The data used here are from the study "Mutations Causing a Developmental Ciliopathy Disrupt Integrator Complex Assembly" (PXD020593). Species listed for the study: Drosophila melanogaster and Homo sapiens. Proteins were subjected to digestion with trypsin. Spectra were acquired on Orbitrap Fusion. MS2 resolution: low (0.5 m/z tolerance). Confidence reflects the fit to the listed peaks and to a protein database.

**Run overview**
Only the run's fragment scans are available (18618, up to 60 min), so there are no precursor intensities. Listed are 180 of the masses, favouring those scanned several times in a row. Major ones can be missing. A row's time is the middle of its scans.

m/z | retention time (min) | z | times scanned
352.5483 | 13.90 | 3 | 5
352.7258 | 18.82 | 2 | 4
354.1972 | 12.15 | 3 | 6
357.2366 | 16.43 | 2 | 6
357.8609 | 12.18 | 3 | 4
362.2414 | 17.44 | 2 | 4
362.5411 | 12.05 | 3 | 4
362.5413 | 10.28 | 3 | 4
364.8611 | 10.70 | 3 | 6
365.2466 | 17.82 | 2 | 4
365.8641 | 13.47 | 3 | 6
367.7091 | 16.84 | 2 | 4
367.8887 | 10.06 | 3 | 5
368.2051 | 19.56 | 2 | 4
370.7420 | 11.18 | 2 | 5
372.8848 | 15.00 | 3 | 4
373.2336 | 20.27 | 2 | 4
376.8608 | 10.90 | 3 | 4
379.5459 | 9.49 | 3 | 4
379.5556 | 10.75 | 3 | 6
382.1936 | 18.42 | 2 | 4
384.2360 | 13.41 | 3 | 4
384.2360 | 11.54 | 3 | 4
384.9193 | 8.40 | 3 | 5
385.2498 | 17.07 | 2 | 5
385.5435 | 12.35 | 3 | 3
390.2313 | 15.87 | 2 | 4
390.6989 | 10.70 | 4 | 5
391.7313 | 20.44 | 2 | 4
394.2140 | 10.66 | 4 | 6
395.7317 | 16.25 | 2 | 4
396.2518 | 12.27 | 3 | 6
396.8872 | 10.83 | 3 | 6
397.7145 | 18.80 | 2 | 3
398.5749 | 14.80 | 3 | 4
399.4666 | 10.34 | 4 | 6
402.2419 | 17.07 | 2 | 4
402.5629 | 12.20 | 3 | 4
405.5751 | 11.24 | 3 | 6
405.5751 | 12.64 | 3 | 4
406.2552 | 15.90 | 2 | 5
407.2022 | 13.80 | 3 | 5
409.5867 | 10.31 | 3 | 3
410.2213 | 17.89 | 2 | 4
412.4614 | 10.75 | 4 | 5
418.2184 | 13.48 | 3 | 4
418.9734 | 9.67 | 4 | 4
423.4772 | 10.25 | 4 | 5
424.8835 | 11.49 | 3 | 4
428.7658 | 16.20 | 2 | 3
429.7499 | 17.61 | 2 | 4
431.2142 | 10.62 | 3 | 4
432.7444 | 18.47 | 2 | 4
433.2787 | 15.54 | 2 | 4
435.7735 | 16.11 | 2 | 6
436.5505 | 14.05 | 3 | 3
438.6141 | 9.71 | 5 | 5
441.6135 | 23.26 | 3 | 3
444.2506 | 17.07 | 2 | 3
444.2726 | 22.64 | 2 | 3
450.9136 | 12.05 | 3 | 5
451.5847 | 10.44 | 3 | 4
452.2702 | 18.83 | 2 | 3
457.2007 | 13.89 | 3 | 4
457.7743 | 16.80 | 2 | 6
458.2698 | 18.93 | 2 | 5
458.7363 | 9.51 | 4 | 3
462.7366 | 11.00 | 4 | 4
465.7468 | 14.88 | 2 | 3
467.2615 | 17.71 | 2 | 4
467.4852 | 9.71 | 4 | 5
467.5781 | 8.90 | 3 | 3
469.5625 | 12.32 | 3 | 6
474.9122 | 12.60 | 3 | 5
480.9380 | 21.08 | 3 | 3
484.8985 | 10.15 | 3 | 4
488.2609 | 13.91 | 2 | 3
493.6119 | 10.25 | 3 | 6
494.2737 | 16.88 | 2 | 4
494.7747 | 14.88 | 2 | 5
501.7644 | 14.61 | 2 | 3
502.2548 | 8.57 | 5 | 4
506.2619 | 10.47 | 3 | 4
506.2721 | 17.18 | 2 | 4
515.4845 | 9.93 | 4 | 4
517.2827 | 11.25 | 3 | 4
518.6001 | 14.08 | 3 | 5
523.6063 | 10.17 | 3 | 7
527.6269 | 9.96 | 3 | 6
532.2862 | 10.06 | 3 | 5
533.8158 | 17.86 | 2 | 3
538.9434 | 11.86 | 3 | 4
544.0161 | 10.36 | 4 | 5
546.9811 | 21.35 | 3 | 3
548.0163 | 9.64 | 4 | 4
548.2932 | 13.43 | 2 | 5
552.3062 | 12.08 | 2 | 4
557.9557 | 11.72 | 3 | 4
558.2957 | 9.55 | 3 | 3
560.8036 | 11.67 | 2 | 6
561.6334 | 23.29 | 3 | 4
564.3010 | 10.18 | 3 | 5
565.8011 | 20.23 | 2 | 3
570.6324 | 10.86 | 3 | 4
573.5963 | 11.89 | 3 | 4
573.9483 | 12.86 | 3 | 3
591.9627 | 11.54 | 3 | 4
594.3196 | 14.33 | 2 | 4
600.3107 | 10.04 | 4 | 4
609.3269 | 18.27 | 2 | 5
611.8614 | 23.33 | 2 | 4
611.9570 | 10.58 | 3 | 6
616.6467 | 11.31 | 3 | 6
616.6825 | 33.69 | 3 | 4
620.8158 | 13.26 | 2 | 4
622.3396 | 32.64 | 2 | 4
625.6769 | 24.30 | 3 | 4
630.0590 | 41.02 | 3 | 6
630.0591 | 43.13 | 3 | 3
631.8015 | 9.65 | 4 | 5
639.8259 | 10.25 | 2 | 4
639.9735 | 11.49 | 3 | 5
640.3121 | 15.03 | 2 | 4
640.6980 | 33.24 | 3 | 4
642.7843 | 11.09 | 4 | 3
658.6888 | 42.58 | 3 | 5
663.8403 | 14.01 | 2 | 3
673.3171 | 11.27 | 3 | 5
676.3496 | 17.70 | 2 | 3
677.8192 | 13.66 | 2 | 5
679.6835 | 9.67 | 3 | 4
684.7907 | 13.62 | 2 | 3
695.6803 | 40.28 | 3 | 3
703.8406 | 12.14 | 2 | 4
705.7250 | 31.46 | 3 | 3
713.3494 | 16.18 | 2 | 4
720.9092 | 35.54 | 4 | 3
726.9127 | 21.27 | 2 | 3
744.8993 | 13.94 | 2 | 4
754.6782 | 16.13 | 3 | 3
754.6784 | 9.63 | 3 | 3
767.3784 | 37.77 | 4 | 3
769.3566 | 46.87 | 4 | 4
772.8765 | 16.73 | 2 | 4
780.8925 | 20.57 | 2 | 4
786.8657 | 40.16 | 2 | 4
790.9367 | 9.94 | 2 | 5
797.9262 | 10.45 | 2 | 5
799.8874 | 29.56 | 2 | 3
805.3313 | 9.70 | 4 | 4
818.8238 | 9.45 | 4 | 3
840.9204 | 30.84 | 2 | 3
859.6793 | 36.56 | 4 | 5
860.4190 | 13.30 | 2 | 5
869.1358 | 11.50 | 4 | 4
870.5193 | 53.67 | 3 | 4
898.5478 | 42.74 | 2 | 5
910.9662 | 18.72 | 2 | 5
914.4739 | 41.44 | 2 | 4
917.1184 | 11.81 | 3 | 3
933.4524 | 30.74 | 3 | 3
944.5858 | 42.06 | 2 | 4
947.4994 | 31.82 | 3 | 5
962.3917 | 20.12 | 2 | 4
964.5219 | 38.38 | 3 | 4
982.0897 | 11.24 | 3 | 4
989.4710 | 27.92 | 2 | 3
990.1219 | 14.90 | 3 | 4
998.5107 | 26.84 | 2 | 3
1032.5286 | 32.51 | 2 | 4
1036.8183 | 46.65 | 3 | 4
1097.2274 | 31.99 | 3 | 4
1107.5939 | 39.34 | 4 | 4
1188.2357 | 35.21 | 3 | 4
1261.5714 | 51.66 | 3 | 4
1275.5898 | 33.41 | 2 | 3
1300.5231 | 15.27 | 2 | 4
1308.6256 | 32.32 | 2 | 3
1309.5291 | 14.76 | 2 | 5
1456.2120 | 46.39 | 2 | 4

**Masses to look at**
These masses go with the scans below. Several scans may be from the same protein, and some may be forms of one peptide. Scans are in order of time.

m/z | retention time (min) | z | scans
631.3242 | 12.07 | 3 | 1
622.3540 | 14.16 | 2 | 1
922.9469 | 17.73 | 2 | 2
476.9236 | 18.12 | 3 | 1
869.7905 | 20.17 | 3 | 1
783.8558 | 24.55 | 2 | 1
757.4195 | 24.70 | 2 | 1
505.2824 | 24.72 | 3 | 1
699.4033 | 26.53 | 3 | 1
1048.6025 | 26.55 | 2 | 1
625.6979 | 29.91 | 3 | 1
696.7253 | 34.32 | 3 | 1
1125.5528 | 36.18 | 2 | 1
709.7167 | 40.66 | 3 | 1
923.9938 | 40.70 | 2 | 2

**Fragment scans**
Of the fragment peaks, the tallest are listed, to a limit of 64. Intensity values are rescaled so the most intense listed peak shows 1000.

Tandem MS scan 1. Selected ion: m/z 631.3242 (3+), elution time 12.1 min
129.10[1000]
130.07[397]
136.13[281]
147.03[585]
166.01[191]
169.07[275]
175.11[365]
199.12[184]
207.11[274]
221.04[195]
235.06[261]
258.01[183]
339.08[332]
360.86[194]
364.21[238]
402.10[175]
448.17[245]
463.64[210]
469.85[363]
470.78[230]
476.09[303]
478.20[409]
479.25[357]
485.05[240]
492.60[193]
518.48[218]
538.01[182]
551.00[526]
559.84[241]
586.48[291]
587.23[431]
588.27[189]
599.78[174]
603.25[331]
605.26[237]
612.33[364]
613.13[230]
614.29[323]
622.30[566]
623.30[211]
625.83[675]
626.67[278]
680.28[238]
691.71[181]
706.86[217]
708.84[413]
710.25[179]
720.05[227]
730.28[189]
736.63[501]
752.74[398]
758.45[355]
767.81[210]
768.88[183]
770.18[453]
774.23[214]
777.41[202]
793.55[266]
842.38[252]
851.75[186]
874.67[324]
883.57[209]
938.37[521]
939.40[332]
Fragment ions: y1 at 147.03 | b3 at 339.08 | b6 2+ at 360.86 | y4 at 402.10 | a4 at 448.17 | y10 2+ at 469.85 | b4 at 476.09 | y12 2+ at 587.23 | b11 2+ at 605.26 | y6 at 612.33 | b13-H2O 2+ at 680.28 | y14 2+ at 708.84 | b15 2+ at 774.23 | y15 2+ at 777.41 | y10 at 938.37 | y10 13C at 939.40
Candidate sequences:
1. NSHHPFPHPASAPLGPTK: 99%
Protein: Mediator of RNA polymerase II transcription subunit 17 (MED17, Q9VEC1)

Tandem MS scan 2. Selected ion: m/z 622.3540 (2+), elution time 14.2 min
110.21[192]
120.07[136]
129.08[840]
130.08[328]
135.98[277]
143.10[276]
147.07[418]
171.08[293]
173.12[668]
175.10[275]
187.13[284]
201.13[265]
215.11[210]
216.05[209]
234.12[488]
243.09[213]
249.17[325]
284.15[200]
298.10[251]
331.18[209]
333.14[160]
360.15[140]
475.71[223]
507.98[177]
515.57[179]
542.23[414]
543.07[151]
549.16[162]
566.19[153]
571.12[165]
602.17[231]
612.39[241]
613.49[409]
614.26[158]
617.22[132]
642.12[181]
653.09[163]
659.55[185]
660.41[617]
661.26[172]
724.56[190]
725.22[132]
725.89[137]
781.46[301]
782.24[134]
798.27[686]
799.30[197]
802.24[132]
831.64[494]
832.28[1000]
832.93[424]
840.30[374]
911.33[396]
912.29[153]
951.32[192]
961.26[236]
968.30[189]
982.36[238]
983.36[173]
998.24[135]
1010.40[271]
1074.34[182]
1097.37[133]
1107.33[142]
Fragment ions: y1-H2O at 129.08 | y1 at 147.07 | a2 at 201.13 | y2-H2O at 243.09 | prec-H2O 2+ at 613.49 | b7-NH3 at 781.46 | b7 at 798.27 | b7 13C at 799.30
Candidate sequences:
1. EVTKLINANNK: 55%
2. RQEVVADIVSK: 20%
3. anything else: 25%
More than one peptide fits the precursor and some of the fragments.
Protein: CG8661 protein (CG8661, E1UIH0), if the peptide is right

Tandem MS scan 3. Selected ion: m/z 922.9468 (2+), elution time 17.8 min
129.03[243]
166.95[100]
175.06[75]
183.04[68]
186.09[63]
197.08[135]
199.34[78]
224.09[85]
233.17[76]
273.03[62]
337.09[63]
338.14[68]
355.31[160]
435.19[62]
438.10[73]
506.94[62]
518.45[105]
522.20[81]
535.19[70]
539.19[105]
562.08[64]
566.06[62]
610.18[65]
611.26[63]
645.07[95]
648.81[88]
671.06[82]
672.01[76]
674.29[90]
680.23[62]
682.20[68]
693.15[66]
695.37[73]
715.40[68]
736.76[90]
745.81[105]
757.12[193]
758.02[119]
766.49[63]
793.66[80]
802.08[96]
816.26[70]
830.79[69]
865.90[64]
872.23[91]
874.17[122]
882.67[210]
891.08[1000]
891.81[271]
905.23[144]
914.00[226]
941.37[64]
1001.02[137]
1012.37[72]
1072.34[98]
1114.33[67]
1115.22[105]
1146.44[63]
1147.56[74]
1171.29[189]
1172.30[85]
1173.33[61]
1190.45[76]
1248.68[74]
Fragment ions: y1 at 175.06 | b2-H2O at 224.09 | b3-H2O at 337.09 | b3-NH3 at 338.14 | b3 at 355.31 | b4-H2O at 438.10 | b6 at 674.29 | y12 2+ at 695.37 | y13-H2O 2+ at 736.76 | y13 2+ at 745.81 | y6 at 757.12 | y6 13C at 758.02 | y14 2+ at 802.08 | a8 at 816.26 | y7 at 872.23 | prec-H2O 2+ at 914.00 | y8 at 1001.02 | y9 at 1114.33 | y10 at 1171.29 | y10 13C at 1172.30
Candidate sequences:
1. KLLTM(ox)AGIEDC(cam)YTSAR: 99%
Protein: Small ribosomal subunit protein uS5 (RpS2, P31009)

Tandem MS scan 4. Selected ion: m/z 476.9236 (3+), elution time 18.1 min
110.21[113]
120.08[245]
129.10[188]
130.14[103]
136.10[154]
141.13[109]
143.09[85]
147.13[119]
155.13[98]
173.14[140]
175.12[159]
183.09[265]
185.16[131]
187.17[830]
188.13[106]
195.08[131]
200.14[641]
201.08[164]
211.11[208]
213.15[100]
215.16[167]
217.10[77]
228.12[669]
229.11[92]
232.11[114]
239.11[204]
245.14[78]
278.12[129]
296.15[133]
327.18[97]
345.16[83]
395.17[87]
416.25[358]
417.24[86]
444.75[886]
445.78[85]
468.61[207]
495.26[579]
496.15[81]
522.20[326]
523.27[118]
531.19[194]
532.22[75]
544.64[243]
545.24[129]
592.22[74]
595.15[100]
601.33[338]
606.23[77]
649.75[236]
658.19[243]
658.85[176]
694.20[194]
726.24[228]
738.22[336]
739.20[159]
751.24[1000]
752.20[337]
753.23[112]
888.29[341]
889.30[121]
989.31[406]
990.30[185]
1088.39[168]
Fragment ions: Y immonium at 136.10 | y3 2+ at 173.14 | y1 at 175.12 | a2 at 200.14 | b2 at 228.12 | y2 at 232.11 | y3 at 345.16 | y4 at 416.25 | y4 13C at 417.24 | y8 2+ at 444.75 | y9 2+ at 495.26 | y5 at 531.19 | y5 13C at 532.22 | y10 2+ at 544.64 | y11-H2O 2+ at 592.22 | y11 2+ at 601.33 | y12 2+ at 658.19 | y6 at 694.20 | y7 at 751.24 | y7 13C at 752.20 | y8 at 888.29 | y8 13C at 889.30 | y9 at 989.31 | y9 13C at 990.30 | y10 at 1088.39
Candidate sequences:
1. INIVTHGYDAIGR: 99%
Protein: Mediator of RNA polymerase II transcription subunit 17 (MED17, Q9VEC1)

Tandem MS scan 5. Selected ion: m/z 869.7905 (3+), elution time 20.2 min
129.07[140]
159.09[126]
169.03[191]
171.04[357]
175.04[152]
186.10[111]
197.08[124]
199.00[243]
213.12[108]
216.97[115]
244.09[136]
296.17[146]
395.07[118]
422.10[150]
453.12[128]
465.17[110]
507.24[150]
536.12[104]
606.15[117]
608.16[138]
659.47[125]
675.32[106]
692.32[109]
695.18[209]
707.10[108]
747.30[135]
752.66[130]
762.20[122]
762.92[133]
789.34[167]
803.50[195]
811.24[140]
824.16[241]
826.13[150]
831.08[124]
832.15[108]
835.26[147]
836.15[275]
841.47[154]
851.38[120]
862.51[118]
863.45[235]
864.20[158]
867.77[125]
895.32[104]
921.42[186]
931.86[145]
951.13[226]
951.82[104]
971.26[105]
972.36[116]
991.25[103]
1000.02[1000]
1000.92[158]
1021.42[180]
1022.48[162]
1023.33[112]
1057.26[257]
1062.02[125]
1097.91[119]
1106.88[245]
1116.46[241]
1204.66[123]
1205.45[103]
Fragment ions: y1-H2O at 129.07 | a2 at 171.04 | b2 at 199.00 | y2 at 244.09 | b3 at 296.17 | b4 at 395.07 | b6 at 608.16 | y14 2+ at 789.34 | b16 2+ at 841.47 | y17 2+ at 951.82 | y18 2+ at 1000.02 | y19 2+ at 1057.26 | y20 2+ at 1106.88 | y22 2+ at 1204.66
Candidate sequences:
1. TPPVVNPPQVPSHYAPNYPIGHPK isolated at M+1: 90%
Protein: Abelson interacting protein, isoform D (Abi, A0A0B4K774)

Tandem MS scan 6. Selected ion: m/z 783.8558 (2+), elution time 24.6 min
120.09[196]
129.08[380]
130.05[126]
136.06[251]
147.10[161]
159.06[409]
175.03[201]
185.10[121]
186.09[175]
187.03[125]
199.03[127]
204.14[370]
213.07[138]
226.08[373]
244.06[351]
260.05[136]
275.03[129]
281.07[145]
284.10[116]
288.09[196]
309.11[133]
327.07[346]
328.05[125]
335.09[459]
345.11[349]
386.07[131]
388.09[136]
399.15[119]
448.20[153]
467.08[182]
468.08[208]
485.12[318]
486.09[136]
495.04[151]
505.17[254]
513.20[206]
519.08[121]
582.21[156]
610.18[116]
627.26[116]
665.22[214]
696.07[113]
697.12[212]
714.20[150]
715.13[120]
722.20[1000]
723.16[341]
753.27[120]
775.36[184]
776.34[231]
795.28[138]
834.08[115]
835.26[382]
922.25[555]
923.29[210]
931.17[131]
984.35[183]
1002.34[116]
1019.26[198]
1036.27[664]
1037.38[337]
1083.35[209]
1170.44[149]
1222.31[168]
Fragment ions: y1-H2O at 129.08 | y1 at 147.10 | W immonium at 159.06 | y2-H2O at 186.09 | y2 at 204.14 | b2-H2O at 226.08 | b2 at 244.06 | b3-H2O at 327.07 | y3 at 335.09 | b3 at 345.11 | y4 at 448.20 | y5 at 505.17 | b4-H2O at 513.20 | b5-H2O at 627.26 | y6 at 665.22 | b6-H2O at 714.20 | y7 at 722.20 | y7 13C at 723.16 | y8 at 835.26 | y9 at 922.25 | y9 13C at 923.29 | y10 at 1036.27 | y10 13C at 1037.38 | y11 at 1222.31
Candidate sequences:
1. ENTWNSIGC(cam)GLMGK: 99%
Protein: Protein suppressor of sable (su(sable), P22293)

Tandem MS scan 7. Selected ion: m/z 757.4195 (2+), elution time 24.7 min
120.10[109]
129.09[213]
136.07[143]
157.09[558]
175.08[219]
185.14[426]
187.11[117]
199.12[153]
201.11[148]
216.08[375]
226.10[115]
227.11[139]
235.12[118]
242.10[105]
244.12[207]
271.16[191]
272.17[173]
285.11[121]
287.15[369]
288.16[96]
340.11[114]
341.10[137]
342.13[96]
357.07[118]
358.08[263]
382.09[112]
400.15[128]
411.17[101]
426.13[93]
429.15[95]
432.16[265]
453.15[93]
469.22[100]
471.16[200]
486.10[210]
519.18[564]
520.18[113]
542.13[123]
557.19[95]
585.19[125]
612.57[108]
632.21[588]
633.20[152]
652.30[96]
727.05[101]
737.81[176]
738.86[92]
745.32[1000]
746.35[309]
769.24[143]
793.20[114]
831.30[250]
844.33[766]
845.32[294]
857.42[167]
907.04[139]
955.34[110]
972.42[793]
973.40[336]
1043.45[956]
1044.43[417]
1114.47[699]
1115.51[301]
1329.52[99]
Fragment ions: a2 at 157.09 | y1 at 175.08 | b2 at 185.14 | a3 at 244.12 | y3-H2O at 357.07 | y3-NH3 at 358.08 | b4-H2O at 382.09 | b4 at 400.15 | y4 at 432.16 | b5-H2O at 453.15 | b5 at 471.16 | y5 at 519.18 | y5 13C at 520.18 | b6 at 542.13 | y6 at 632.21 | y6 13C at 633.20 | b7-H2O at 652.30 | y7 at 745.32 | y7 13C at 746.35 | b8 at 769.24 | y8 at 844.33 | y8 13C at 845.32 | y9 at 972.42 | y9 13C at 973.40 | y10 at 1043.45 | y10 13C at 1044.43 | y11 at 1114.47 | y11 13C at 1115.51 | y13 at 1329.52
Candidate sequences:
1. AISQAAQVLLSGAER: 99%
Protein: Mediator of RNA polymerase II transcription subunit 17 (MED17, Q9VEC1)

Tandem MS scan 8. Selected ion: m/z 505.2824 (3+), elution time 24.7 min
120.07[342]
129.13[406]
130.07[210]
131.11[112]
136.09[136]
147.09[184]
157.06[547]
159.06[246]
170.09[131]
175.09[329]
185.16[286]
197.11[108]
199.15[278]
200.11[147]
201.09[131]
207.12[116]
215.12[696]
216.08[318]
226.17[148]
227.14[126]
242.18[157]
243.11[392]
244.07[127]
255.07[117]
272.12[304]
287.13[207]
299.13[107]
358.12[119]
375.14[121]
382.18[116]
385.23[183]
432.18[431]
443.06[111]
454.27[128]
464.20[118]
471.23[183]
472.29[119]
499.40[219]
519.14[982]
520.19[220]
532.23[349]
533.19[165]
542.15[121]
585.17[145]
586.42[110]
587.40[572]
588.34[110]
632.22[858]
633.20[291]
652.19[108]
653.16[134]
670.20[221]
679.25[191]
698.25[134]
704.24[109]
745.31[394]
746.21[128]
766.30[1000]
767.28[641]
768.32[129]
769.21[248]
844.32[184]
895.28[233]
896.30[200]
Same neutral mass as scan 7, at another charge and at about the same time. The peaks in common include scan 7's b6, b8, y1, y4, y5, y6, y7 and y8.
Fragment ions: a2 or y1-H2O at 157.06 | y1 at 175.09 | b2 at 185.16 | b3 at 272.12 | y3-NH3 at 358.12 | y3 at 375.14 | b4-H2O at 382.18 | b8 2+ at 385.23 | y4 at 432.18 | b5 at 471.23 | prec-H2O 3+ at 499.40 | y5 at 519.14 | y5 13C at 520.19 | b6 at 542.15 | y6 at 632.22 | y6 13C at 633.20 | b7 or b14 2+ at 670.20 | y7 at 745.31 | y7 13C at 746.21 | b8 at 769.21 | y8 at 844.32
Candidate sequences:
1. AISQAAQVLLSGAER: 99%
Protein: Mediator of RNA polymerase II transcription subunit 17 (MED17, Q9VEC1)

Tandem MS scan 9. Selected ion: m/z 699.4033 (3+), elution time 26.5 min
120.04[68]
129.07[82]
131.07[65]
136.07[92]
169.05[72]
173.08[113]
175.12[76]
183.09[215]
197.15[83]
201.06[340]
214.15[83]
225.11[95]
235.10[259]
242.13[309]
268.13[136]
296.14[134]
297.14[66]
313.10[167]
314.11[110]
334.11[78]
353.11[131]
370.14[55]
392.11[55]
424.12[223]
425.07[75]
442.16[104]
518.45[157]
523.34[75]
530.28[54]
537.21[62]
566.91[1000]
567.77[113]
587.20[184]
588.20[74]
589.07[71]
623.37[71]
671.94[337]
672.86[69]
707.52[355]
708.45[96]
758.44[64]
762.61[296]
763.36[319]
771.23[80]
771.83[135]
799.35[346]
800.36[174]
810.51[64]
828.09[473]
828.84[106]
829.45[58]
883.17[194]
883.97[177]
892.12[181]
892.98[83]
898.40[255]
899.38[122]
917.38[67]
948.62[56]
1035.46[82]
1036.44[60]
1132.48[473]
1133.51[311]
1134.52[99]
Fragment ions: a2 at 173.08 | y1 at 175.12 | b2 at 201.06 | b3-H2O at 296.14 | b4-H2O at 424.12 | b4 at 442.16 | y9 2+ at 518.45 | y4 at 530.28 | b5-H2O at 537.21 | y10 2+ at 566.91 | y5 at 587.20 | y5 13C at 588.20 | y11 2+ at 623.37 | y12 2+ at 671.94 | y13 2+ at 707.52 | y14 2+ at 771.83 | y7 at 799.35 | y7 13C at 800.36 | y15 2+ at 828.09 | y16 2+ at 892.12 | y8 at 898.40 | y8 13C at 899.38 | y17 2+ at 948.62 | y9 at 1035.46 | y9 13C at 1036.44 | y10 at 1132.48 | y10 13C at 1133.51
Candidate sequences:
1. EAIQLQAPIPHVVIGNQIR: 99%
Protein: Mediator of RNA polymerase II transcription subunit 17 (MED17, Q9VEC1)

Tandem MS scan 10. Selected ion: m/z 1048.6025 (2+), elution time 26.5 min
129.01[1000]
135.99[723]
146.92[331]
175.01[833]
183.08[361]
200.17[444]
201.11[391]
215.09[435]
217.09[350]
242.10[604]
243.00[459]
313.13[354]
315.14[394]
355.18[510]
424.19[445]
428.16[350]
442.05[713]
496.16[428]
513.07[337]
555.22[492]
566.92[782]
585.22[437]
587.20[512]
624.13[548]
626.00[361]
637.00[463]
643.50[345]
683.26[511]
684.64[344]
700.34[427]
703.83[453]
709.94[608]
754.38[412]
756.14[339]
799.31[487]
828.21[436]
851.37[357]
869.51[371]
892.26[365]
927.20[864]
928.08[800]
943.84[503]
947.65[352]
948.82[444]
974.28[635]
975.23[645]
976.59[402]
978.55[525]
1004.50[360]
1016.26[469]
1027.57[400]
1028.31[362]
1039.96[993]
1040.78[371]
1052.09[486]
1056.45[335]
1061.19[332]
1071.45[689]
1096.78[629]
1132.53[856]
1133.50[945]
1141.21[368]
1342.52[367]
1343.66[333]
The same neutral mass as scan 9, in a different charge state and at about the same time. The peaks in common include scan 9's b4, y1, y5, y7, y10 and y10 2+.
Fragment ions: y1 at 175.01 | b4 at 442.05 | b5 at 555.22 | y10 2+ at 566.92 | y5 at 587.20 | b6 at 683.26 | y6 at 700.34 | b7 at 754.38 | y7 at 799.31 | b8 at 851.37 | y10 at 1132.53
Candidate sequences:
1. EAIQLQAPIPHVVIGNQIR: 99%
Protein: Mediator of RNA polymerase II transcription subunit 17 (MED17, Q9VEC1)

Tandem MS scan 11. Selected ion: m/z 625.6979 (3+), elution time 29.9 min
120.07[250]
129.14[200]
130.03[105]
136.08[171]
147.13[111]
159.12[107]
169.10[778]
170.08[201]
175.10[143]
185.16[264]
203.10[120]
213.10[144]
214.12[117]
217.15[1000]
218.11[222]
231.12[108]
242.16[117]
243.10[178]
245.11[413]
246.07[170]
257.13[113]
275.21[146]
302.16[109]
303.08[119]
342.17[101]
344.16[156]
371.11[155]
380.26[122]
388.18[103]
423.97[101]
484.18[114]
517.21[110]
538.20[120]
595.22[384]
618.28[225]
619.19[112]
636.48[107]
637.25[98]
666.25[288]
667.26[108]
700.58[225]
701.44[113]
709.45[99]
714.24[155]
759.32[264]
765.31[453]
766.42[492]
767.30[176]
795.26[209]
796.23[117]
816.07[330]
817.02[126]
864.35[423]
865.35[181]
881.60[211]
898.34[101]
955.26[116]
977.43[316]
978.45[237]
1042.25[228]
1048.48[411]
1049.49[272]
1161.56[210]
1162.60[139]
Fragment ions: F immonium at 120.07 | a2 at 217.15 | b2 at 245.11 | y2 at 275.21 | b3 at 344.16 | y3-NH3 at 371.11 | y3 at 388.18 | y4 at 517.21 | y5 at 618.28 | y5 13C at 619.19 | y12 2+ at 709.45 | b6 at 714.24 | y6 at 765.31 | y13 2+ at 766.42 | y14 2+ at 816.07 | y7 at 864.35 | y7 13C at 865.35 | y15 2+ at 881.60 | b8 at 898.34 | y8 at 977.43 | y8 13C at 978.45 | y9 at 1048.48 | y9 13C at 1049.49 | y10 at 1161.56 | y10 13C at 1162.60
Candidate sequences:
1. IMVNQQLALVFTELKK: 99%
Protein: Protein suppressor of sable (su(sable), P22293)

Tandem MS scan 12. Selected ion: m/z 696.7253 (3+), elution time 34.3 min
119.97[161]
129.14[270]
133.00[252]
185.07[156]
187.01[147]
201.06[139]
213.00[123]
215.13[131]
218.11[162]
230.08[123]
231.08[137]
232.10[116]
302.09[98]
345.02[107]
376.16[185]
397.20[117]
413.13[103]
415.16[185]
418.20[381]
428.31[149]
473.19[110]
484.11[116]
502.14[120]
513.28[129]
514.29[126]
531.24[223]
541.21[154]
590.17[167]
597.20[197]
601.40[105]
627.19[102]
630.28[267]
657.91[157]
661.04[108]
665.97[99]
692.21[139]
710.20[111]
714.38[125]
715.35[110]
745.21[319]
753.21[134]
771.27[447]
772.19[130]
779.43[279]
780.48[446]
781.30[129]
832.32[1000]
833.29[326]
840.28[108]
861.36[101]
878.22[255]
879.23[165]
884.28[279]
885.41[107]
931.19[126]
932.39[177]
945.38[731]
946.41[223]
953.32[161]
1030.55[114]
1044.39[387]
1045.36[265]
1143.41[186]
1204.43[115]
Fragment ions: y2 at 218.11 | y4 at 418.20 | y9 2+ at 473.19 | y5 at 531.24 | b5 at 541.21 | y6 at 630.28 | y7 at 745.21 | b7 at 771.27 | b7 13C at 772.19 | b14 2+ at 779.43 | y8 at 832.32 | y8 13C at 833.29 | b8 at 884.28 | b8 13C at 885.41 | y9 at 945.38 | y9 13C at 946.41 | b9 or y10 at 1044.39 | b10 at 1143.41 | y11 at 1204.43
Candidate sequences:
1. LKDALTEIC(cam)VLSDVISIAK: 99%
Protein: Mediator of RNA polymerase II transcription subunit 17 (MED17, Q9VEC1)

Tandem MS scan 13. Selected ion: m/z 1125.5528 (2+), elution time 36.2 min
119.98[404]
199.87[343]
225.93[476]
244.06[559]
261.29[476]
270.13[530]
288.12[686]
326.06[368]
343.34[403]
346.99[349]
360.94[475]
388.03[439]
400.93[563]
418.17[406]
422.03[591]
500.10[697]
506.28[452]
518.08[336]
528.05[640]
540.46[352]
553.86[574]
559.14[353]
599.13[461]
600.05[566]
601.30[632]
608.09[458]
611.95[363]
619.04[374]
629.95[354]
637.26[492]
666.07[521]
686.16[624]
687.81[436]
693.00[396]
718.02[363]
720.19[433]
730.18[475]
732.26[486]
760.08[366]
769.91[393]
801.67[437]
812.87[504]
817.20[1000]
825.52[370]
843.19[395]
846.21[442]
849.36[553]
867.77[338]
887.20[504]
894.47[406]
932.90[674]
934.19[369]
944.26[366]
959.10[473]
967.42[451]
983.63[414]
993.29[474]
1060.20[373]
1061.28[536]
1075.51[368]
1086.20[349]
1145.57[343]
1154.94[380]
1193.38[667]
Fragment ions: y2-H2O at 270.13 | y2 at 288.12 | b3 at 346.99 | b4 at 418.17 | y4 or b5-NH3 at 500.10 | y5 at 601.30 | y6 at 732.26 | y8 at 944.26
Candidate sequences:
1. NMTAVSC(cam)GELLEVIMTPDLR isolated at M+1: 30%
2. LTETPMASENIM(ox)DELASLIR: 20%
3. LTETPM(ox)ASENIMDELASLIR: 10%
4. anything else: 40%

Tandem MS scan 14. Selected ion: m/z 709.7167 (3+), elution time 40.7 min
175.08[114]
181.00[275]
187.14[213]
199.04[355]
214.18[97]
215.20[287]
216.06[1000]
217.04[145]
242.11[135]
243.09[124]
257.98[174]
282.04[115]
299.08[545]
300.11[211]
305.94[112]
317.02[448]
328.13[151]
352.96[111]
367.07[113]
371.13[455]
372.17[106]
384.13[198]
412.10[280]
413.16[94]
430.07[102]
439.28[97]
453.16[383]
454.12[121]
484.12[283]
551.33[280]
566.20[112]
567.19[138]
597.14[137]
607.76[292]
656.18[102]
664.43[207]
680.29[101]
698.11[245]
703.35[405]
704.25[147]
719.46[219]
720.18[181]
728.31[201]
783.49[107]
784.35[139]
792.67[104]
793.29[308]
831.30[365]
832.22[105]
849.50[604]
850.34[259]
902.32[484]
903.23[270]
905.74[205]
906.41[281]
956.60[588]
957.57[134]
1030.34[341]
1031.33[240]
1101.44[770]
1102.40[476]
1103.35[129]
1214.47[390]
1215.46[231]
Fragment ions: y1 at 175.08 | b2 at 216.06 | b3-H2O at 299.08 | y2 at 305.94 | b3 at 317.02 | b4-H2O at 412.10 | b4-H2O 13C at 413.16 | b4 at 430.07 | y3 at 453.16 | y3 13C at 454.12 | y9 2+ at 551.33 | y4 at 566.20 | y10 2+ at 607.76 | y11 2+ at 664.43 | y5 at 703.35 | y5 13C at 704.25 | y12 2+ at 728.31 | y13 2+ at 793.29 | y6 at 831.30 | y6 13C at 832.22 | y14 2+ at 849.50 | y7 at 902.32 | y7 13C at 903.23 | y15 2+ at 906.41 | y16 2+ at 956.60 | y8 at 1030.34 | y8 13C at 1031.33 | y9 at 1101.44 | y9 13C at 1102.40 | y10 at 1214.47 | y10 13C at 1215.46
Candidate sequences:
1. SQTILEQIIAQAQHIFMR: 99%
Protein: Mediator of RNA polymerase II transcription subunit 17 (MED17, Q9VEC1)

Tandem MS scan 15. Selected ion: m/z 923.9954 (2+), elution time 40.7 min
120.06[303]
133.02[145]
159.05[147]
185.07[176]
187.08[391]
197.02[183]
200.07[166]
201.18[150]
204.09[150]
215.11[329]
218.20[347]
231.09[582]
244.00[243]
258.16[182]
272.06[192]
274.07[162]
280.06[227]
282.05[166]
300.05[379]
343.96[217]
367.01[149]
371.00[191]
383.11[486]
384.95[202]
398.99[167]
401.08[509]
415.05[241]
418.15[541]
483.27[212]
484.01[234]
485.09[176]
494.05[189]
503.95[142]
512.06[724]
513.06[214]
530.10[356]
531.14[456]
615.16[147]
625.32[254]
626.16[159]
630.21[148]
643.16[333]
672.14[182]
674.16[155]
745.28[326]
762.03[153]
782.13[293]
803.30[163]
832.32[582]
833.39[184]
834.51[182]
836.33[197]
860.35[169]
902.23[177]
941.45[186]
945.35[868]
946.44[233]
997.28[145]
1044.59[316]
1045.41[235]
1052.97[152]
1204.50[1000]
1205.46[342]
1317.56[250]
Relative to scan 12, this peptide measures about 241.18 Da lighter. The peaks in common include scan 12's y2, y4, y5, y6, y7, y8, y9 and y11. Shifted by that mass: that scan's b5 to 300.05 (b3 here), b7 to 530.10 (b5 here), b8 to 643.16 (b6 here), b10 to 902.23 (b8 here).
Fragment ions: a2 at 159.05 | b2 at 187.08 | y2-H2O at 200.07 | y2 at 218.20 | a3 at 272.06 | b3-H2O at 282.05 | b3 at 300.05 | b4-H2O at 383.11 | b4 at 401.08 | y4 at 418.15 | b5-H2O at 512.06 | b5-H2O 13C at 513.06 | b5 at 530.10 | y5 at 531.14 | a6 at 615.16 | b6-H2O at 625.32 | y6 at 630.21 | b6 at 643.16 | y7 at 745.28 | b7 at 803.30 | y8 at 832.32 | y8 13C at 833.39 | b8 at 902.23 | y9 at 945.35 | y9 13C at 946.44 | b9-H2O at 997.28 | y10 at 1044.59 | y10 13C at 1045.41 | y11 at 1204.50 | y11 13C at 1205.46 | y12 at 1317.56
Candidate sequences:
1. DALTEIC(cam)VLSDVISIAK: 99%
Protein: Mediator of RNA polymerase II transcription subunit 17 (MED17, Q9VEC1)

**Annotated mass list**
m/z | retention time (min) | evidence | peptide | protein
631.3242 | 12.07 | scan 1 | NSHHPFPHPASAPLGPTK | MED17
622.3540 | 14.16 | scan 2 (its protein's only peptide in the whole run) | EVTKLINANNK (uncertain) | CG8661 protein (E1UIH0), if the peptide is right (rests on one peptide)
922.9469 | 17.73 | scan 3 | KLLTM(ox)AGIEDC(cam)YTSAR | RpS2
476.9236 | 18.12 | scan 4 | INIVTHGYDAIGR | MED17
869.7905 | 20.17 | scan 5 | TPPVVNPPQVPSHYAPNYPIGHPK isolated at M+1 | Abi
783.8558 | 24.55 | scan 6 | ENTWNSIGC(cam)GLMGK | su(sable)
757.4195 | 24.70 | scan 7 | AISQAAQVLLSGAER | MED17
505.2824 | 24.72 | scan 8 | AISQAAQVLLSGAER | MED17
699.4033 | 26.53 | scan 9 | EAIQLQAPIPHVVIGNQIR | MED17
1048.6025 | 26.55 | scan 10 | EAIQLQAPIPHVVIGNQIR | MED17
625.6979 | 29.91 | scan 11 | IMVNQQLALVFTELKK | su(sable)
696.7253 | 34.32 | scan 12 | LKDALTEIC(cam)VLSDVISIAK | MED17
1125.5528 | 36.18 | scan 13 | NMTAVSC(cam)GELLEVIMTPDLR isolated at M+1 (only a guess) | -
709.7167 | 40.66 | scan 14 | SQTILEQIIAQAQHIFMR | MED17
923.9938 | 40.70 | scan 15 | DALTEIC(cam)VLSDVISIAK | MED17

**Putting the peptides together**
- Scans 1, 4, 7, 8, 9, 10, 12, 14 and 15: 7 peptides of Mediator of RNA polymerase II transcription subunit 17 (MED17, Q9VEC1). These scans cover residues 89-107, 136-150, 311-329, 378-395, 416-433 and 469-481 of its 642 residues.
- Scans 6 and 11: 2 peptides of Protein suppressor of sable (su(sable), P22293). These scans cover residues 431-444 and 1082-1097 of its 1325 residues.